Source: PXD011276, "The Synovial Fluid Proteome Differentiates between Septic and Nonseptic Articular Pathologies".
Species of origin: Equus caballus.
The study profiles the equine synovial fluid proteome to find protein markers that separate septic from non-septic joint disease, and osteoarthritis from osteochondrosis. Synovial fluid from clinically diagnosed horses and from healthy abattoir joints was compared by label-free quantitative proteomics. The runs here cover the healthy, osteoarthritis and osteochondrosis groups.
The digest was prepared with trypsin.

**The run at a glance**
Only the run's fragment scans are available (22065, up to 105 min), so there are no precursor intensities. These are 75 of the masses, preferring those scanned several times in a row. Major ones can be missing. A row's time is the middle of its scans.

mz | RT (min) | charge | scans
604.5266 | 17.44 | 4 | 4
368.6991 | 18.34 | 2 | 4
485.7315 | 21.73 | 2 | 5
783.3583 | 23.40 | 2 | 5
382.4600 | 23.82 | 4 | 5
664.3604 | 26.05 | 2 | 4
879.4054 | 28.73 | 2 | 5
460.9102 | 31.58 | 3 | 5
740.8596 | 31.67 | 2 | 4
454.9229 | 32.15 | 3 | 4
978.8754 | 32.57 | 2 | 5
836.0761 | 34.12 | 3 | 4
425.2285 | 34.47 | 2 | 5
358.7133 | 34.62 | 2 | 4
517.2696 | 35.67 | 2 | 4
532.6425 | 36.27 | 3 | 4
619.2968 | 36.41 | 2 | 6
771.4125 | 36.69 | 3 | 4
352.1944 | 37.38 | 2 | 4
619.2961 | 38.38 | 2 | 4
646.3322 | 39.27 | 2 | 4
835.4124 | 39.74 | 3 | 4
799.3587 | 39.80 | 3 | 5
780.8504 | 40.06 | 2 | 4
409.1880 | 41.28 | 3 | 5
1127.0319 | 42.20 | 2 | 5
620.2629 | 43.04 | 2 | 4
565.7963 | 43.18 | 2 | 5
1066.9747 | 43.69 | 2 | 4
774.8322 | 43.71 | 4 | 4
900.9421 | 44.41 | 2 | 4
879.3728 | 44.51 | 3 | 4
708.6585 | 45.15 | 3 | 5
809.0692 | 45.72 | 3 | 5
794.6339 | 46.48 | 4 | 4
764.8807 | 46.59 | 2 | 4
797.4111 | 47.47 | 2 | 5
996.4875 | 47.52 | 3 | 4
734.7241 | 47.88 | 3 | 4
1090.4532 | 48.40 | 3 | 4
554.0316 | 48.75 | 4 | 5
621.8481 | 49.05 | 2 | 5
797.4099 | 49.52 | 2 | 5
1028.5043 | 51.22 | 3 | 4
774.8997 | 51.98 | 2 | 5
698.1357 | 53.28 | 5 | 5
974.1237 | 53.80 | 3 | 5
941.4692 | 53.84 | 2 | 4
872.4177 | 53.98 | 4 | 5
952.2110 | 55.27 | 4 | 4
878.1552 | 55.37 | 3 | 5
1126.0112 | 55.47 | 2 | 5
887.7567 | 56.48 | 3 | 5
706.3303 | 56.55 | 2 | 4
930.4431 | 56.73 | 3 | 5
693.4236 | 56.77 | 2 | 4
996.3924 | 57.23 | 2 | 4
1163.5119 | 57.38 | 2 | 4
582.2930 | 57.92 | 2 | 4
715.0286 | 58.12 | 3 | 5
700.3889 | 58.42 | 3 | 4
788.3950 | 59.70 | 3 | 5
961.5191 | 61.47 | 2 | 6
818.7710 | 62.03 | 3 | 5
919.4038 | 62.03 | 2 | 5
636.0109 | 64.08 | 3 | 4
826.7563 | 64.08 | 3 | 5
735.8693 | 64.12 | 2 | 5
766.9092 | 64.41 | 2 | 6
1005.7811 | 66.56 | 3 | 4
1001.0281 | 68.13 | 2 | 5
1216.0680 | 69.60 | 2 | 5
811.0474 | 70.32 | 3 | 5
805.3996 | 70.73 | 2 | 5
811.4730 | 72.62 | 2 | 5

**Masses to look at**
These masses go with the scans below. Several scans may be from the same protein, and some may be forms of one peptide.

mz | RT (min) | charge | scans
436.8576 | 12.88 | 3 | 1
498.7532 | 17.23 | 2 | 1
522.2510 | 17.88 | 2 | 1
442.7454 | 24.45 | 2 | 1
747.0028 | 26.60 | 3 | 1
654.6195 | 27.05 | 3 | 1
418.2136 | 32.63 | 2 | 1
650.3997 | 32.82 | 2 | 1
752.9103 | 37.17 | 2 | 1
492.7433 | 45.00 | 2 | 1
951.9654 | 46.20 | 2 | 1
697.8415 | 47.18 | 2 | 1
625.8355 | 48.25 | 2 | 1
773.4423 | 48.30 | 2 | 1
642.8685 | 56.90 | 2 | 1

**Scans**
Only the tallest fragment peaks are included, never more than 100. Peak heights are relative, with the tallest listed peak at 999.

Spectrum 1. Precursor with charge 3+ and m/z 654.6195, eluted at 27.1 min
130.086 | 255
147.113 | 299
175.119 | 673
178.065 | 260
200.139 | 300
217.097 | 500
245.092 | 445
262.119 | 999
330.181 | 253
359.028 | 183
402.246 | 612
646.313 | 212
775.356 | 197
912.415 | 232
Putative peptide: FNIESQGC(+57.02)NHEEDAGVR
Certainty: probable, 90%
From: Lysyl oxidase homolog (LOXL2, F6QDE2)
Fragment ions: y1 at 175.12, y4 at 402.25, y6 at 646.31, y7 at 775.36, y8 at 912.42, b2 at 262.12, b2-NH3 at 245.09

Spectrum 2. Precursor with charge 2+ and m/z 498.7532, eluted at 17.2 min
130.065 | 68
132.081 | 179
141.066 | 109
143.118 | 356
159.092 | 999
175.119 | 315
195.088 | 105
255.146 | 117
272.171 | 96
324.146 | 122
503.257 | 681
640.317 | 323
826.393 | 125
Putative peptide: AVWHGSSPR
Certainty: secure, 99%
From: Collagen alpha-1(XV) chain (COL15A1, F6Q947)
Fragment ions: y1 at 175.12, y2 at 272.17, y5 at 503.26, y6 at 640.32, y7 at 826.39, y2-NH3 at 255.15, a2 at 143.12, internal HG at 195.09, internal WH at 324.15, imm. W at 159.09

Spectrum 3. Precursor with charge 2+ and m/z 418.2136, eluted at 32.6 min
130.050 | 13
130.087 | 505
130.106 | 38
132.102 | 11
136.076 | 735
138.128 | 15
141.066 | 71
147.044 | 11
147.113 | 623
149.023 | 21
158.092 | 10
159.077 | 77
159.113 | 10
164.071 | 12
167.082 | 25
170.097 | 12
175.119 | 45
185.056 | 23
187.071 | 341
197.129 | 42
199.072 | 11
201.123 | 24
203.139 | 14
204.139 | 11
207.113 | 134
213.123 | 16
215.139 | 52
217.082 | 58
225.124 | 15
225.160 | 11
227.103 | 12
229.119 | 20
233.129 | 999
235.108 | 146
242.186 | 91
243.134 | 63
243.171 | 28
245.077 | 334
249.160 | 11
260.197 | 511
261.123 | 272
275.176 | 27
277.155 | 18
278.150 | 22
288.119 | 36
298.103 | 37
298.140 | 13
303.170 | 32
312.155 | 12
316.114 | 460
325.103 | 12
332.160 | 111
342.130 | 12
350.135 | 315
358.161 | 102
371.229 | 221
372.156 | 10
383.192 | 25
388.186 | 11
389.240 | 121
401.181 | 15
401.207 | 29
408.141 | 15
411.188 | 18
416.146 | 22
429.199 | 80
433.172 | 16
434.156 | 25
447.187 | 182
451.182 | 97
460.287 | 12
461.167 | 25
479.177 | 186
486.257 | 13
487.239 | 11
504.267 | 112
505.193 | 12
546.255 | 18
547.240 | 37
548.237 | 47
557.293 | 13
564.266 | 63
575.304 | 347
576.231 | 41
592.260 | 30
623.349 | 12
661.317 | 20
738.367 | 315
Putative peptide: YPAEDIK
Certainty: uncertain, 60%
Other candidates: YPADEIK (outside chance, 10%)
The peaks leave doubt about the order of one residue pair.
From: Uncharacterized protein (LOC102150154, A0A3Q2H6X4), if the peptide is right
Fragment ions, assuming the first: y1 at 147.11, y2 at 260.20, y4 at 504.27, y5 at 575.30, b2 at 261.12, b3 at 332.16, b5 at 576.23, y1-NH3 at 130.09, y2-H2O at 242.19, y2-NH3 at 243.17, y4-H2O at 486.26, y4-NH3 at 487.24, y5-H2O at 557.29, a2 at 233.13, a5 at 548.24, internal DI-CO at 201.12, internal ED-CO at 217.08, internal DI at 229.12, internal ED at 245.08, internal AED-H2O at 298.10, internal PAE at 298.14, internal AED at 316.11, internal EDI at 358.16, internal AEDI at 429.20, imm. Y at 136.08

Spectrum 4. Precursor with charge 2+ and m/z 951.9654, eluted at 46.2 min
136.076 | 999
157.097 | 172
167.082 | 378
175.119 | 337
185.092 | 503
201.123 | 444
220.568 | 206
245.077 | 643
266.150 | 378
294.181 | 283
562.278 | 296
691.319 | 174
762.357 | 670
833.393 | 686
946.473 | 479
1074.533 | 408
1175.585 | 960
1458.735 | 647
Putative peptide: EDLSPSVTQLAAEC(+57.02)VQR
Certainty: secure, 99%
From: Nidogen-1 (NID1, F6XH19)
Fragment ions: y1 at 175.12, y4 at 562.28, y5 at 691.32, y6 at 762.36, y7 at 833.39, y8 at 946.47, y9 at 1074.53, y10 at 1175.59, y13 at 1458.74, b2 at 245.08, internal SP-CO at 157.10, internal SP-H2O at 167.08, internal SP at 185.09, internal LS at 201.12

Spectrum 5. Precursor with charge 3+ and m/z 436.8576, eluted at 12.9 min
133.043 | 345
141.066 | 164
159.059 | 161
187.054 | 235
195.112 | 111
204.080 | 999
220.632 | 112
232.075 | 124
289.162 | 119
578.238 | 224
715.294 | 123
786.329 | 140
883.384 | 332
Putative peptide: C(+57.02)APPPAHC(+57.02)EGGR
Certainty: secure, 99%
From: Serine protease HTRA1 (HTRA1, A0A9L0RVJ3)
Fragment ions: y3 at 289.16, y5 at 578.24, y6 at 715.29, y7 at 786.33, y8 at 883.38, b2 at 232.08, a1 at 133.04, a2 at 204.08, internal PP at 195.11

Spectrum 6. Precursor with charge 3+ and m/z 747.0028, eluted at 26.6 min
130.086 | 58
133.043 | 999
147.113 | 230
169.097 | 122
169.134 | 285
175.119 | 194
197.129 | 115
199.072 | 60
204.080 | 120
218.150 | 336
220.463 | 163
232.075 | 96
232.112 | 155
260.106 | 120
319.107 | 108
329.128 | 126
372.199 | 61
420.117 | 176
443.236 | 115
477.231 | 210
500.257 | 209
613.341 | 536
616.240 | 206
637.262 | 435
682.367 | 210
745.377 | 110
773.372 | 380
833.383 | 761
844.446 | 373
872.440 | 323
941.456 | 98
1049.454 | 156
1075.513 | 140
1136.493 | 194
Putative peptide: RSQAGLC(+57.02)VC(+57.02)ASSEPVC(+57.02)GSDAK
Certainty: secure, 99%
From: Serine protease HTRA1 (HTRA1, A0A9L0RVJ3)
Fragment ions: y1 at 147.11, y2 at 218.15, y5 at 477.23, y6 at 637.26, y8 at 833.38, y10 at 1049.45, y11 at 1136.49, b3 at 372.20, b4 at 443.24, b5 at 500.26, b6 at 613.34, b7 at 773.37, b8 at 872.44, y1-NH3 at 130.09, a7 at 745.38, a8 at 844.45, internal PV-CO at 169.13, internal PV at 197.13, internal C(+57.02)A-CO at 204.08, internal C(+57.02)A at 232.08, internal C(+57.02)V-CO at 232.11, internal C(+57.02)V at 260.11, internal C(+57.02)AS at 319.11, internal C(+57.02)GSD at 420.12, internal PVC(+57.02)GSD at 616.24, imm. C(cam) at 133.04

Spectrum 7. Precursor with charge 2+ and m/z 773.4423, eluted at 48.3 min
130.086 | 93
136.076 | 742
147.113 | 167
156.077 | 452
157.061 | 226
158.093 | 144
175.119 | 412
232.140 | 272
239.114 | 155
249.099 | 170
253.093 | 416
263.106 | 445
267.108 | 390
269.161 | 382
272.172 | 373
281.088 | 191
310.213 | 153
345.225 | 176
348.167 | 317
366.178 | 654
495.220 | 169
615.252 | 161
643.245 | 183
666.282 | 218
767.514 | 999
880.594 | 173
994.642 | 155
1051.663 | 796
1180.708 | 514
Putative peptide: IDHEGNLPVLLLGR
Certainty: secure, 99%
From: Serine protease HTRA1 (HTRA1, A0A9L0RVJ3)
Fragment ions: y1 at 175.12, y2 at 232.14, y3 at 345.23, y7 at 767.51, y8 at 880.59, y9 at 994.64, y10 at 1051.66, y11 at 1180.71, b3 at 366.18, b4 at 495.22, b6 at 666.28, y1-NH3 at 158.09, b3-H2O at 348.17, internal HE-CO at 239.11, internal HE-H2O at 249.10, internal DH at 253.09, internal HE at 267.11, internal LPV at 310.21

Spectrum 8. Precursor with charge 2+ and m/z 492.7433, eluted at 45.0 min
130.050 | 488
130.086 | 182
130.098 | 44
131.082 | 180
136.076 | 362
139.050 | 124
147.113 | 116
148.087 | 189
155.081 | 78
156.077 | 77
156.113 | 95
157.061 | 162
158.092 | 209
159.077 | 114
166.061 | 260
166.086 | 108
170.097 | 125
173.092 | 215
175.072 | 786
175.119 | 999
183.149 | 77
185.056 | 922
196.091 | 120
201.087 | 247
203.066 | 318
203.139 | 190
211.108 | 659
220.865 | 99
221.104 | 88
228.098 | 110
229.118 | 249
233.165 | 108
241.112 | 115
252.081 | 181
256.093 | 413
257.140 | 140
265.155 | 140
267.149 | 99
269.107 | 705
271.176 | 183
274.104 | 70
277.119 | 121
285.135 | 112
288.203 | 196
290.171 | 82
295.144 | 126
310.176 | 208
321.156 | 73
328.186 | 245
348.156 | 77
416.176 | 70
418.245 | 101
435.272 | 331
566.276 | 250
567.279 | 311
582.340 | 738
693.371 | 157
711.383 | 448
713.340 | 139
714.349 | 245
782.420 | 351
Putative peptide: DSAEFFIR
Certainty: secure, 99%
From: Collagen alpha-1(XV) chain (COL15A1, F6Q947)
Fragment ions: y1 at 175.12, y2 at 288.20, y3 at 435.27, y4 at 582.34, y5 at 711.38, y6 at 782.42, b2 at 203.07, b3 at 274.10, y1-NH3 at 158.09, y2-NH3 at 271.18, y3-NH3 at 418.25, y5-H2O at 693.37, b2-H2O at 185.06, b3-H2O at 256.09, a2 at 175.07, internal SA-CO at 131.08, internal SA at 159.08, internal AE-CO at 173.09, internal AE at 201.09, internal FF-CO at 267.15, internal EF at 277.12, internal FF at 295.14, internal AEF at 348.16

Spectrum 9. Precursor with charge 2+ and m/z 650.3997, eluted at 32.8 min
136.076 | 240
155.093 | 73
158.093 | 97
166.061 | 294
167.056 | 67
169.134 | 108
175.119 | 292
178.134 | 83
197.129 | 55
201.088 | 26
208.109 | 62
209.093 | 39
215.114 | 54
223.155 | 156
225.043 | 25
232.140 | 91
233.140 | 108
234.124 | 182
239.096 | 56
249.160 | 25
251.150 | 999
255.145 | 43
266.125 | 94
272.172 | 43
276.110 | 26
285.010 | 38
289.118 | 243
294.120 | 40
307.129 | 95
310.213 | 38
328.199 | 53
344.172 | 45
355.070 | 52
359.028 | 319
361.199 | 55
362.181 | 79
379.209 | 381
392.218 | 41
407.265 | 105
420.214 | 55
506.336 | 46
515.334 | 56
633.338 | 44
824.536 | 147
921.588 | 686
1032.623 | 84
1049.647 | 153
Putative peptide: LHQPPVIVLQR
Certainty: secure, 99%
From: Serine protease HTRA1 (HTRA1, A0A9L0RVJ3)
Fragment ions: y1 at 175.12, y4 at 515.33, y7 at 824.54, y8 at 921.59, y9 at 1049.65, b2 at 251.15, b3 at 379.21, y1-NH3 at 158.09, y9-NH3 at 1032.62, b2-H2O at 233.14, b3-H2O at 361.20, b3-NH3 at 362.18, a2 at 223.16, internal PV-CO at 169.13, internal PV at 197.13, internal HQ at 266.13, internal PVI at 310.21, internal PPVI at 407.27, internal PPVIV at 506.34

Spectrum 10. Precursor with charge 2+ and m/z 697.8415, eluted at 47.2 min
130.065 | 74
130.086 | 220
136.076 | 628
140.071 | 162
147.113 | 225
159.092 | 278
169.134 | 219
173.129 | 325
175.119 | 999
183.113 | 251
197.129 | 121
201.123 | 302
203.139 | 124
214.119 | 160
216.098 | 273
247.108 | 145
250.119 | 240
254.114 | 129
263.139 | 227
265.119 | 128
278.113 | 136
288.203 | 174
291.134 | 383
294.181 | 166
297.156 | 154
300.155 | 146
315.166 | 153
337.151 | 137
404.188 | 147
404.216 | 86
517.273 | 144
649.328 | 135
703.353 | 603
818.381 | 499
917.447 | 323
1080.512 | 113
Putative peptide: VTNYVDWINDR
Certainty: secure, 99%
From: Serine protease HGFAC (HGFAC, A0A3Q2HCG1)
Fragment ions: y1 at 175.12, y3 at 404.19, y4 at 517.27, y5 at 703.35, y6 at 818.38, y7 at 917.45, y8 at 1080.51, b2 at 201.12, b3 at 315.17, b2-H2O at 183.11, b3-H2O at 297.16, a2 at 173.13, internal TN at 216.10, internal NY-CO at 250.12, internal YV at 263.14, internal NY at 278.11, imm. Y at 136.08, imm. W at 159.09

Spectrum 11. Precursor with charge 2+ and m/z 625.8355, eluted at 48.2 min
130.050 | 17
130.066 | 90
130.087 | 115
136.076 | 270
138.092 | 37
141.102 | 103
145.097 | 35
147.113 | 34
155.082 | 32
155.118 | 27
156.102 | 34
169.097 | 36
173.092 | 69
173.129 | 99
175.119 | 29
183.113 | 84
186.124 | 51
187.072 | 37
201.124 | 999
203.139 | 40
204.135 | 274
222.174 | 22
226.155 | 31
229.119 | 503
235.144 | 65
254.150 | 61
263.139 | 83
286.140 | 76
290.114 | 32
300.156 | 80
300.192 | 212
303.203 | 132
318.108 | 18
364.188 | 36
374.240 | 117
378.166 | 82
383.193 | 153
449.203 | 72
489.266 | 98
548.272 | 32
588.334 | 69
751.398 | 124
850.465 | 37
Putative peptide: EVATLFDTVQK
Certainty: probable, 95%
From: Condensin-2 complex subunit G2 (NCAPG2, A0A9L0R850)
Fragment ions: y1 at 147.11, y3 at 374.24, y7 at 850.47, b2 at 229.12, b3 at 300.16, y1-NH3 at 130.09, b4-H2O at 383.19, a2 at 201.12, internal AT-CO at 145.10, internal AT-H2O at 155.08, internal AT at 173.09

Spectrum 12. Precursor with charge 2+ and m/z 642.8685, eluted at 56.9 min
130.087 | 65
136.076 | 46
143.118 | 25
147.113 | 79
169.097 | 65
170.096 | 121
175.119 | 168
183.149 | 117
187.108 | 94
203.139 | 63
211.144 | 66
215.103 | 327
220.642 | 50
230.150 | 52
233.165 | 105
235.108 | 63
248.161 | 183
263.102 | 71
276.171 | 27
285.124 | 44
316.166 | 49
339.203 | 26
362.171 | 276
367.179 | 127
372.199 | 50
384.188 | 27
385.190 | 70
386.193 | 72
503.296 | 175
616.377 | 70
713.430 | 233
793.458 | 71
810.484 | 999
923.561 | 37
Putative peptide: VDFLPPIGAISR
Certainty: secure, 99%
From: alpha-1,2-Mannosidase (MAN1A1, F6RGT4)
Fragment ions: y1 at 175.12, y5 at 503.30, y6 at 616.38, y7 at 713.43, y8 at 810.48, y9 at 923.56, b2 at 215.10, b3 at 362.17, y8-NH3 at 793.46, a2 at 187.11, internal LP-CO at 183.15, internal LP at 211.14, internal DF-CO at 235.11, internal DF at 263.10, internal PIGA at 339.20

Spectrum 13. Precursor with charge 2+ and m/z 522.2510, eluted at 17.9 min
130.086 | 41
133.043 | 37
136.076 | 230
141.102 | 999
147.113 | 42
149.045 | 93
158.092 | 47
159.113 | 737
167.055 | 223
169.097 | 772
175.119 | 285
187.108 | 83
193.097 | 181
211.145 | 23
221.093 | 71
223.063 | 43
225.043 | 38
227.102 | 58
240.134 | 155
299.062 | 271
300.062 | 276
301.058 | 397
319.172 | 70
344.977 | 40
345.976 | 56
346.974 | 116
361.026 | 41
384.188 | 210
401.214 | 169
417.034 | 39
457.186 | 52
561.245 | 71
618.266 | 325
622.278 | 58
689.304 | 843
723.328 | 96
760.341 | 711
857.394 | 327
Putative peptide: SVPAAGC(+57.02)PER
Certainty: secure, 99%
From: Serine protease HTRA1 (HTRA1, A0A9L0RVJ3)
Fragment ions: y1 at 175.12, y3 at 401.21, y4 at 561.25, y5 at 618.27, y6 at 689.30, y7 at 760.34, y8 at 857.39, b2 at 187.11, y1-NH3 at 158.09, y3-NH3 at 384.19, b2-H2O at 169.10, a2 at 159.11, internal PE at 227.10, internal PAA at 240.13, internal PAAGC(+57.02) at 457.19, imm. C(cam) at 133.04

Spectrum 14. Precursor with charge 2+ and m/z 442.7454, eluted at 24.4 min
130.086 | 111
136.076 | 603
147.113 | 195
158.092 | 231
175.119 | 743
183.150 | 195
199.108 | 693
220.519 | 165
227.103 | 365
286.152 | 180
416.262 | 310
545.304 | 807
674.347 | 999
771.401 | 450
Putative peptide: LPEEIQR
Certainty: secure, 98%
From: alpha-1,2-Mannosidase (MAN1A1, F6RGT4)
Fragment ions: y1 at 175.12, y3 at 416.26, y4 at 545.30, y5 at 674.35, y6 at 771.40, y1-NH3 at 158.09, y2-NH3 at 286.15, a2 at 183.15, internal PE-CO at 199.11, internal PE at 227.10

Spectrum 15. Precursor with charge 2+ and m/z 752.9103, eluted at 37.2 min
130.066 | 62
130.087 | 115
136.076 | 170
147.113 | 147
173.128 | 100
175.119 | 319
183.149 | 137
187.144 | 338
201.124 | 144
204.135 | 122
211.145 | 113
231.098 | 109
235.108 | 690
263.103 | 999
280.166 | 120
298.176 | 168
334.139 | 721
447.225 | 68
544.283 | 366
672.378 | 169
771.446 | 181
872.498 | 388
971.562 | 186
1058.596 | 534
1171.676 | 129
Putative peptide: DFAISVTVKPNSAR
Certainty: secure, 99%
From: Collagen alpha-1(XV) chain (COL15A1, F6Q947)
Fragment ions: y1 at 175.12, y5 at 544.28, y6 at 672.38, y7 at 771.45, y8 at 872.50, y9 at 971.56, y11 at 1171.68, b2 at 263.10, b3 at 334.14, b4 at 447.23, b10 at 1058.60, a2 at 235.11, internal IS-CO at 173.13, internal IS at 201.12

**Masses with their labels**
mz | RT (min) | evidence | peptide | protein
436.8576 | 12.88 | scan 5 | C(+57.02)APPPAHC(+57.02)EGGR | HTRA1
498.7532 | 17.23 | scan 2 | AVWHGSSPR | COL15A1
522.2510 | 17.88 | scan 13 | SVPAAGC(+57.02)PER | HTRA1
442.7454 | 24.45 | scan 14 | LPEEIQR | MAN1A1
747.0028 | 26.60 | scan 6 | RSQAGLC(+57.02)VC(+57.02)ASSEPVC(+57.02)GSDAK | HTRA1
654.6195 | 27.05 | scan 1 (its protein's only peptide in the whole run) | FNIESQGC(+57.02)NHEEDAGVR | LOXL2 (rests on one peptide)
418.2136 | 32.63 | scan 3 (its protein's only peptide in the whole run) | YPAEDIK (uncertain) | Uncharacterized protein (A0A3Q2H6X4), if the peptide is right (rests on one peptide)
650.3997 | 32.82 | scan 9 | LHQPPVIVLQR | HTRA1
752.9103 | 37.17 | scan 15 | DFAISVTVKPNSAR | COL15A1
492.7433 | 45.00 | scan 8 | DSAEFFIR | COL15A1
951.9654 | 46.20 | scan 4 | EDLSPSVTQLAAEC(+57.02)VQR | NID1
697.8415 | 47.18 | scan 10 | VTNYVDWINDR | HGFAC
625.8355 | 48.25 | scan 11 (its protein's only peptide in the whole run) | EVATLFDTVQK | NCAPG2 (rests on one peptide)
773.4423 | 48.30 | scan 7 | IDHEGNLPVLLLGR | HTRA1
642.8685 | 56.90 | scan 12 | VDFLPPIGAISR | MAN1A1

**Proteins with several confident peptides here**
- Scans 2, 8 and 15: 3 peptides of Collagen alpha-1(XV) chain (COL15A1, F6Q947). These scans cover residues 89-102, 1161-1168 and 1322-1330 of its 1388 residues.
- Scans 5, 6, 7, 9 and 13: 5 peptides of Serine protease HTRA1 (HTRA1, A0A9L0RVJ3). These scans cover residues 73-82, 88-99, 146-166, 184-194 and 298-311 of its 522 residues.
- Scans 12 and 14: 2 peptides of alpha-1,2-Mannosidase (MAN1A1, F6RGT4). These scans cover residues 231-237 and 263-274 of its 742 residues.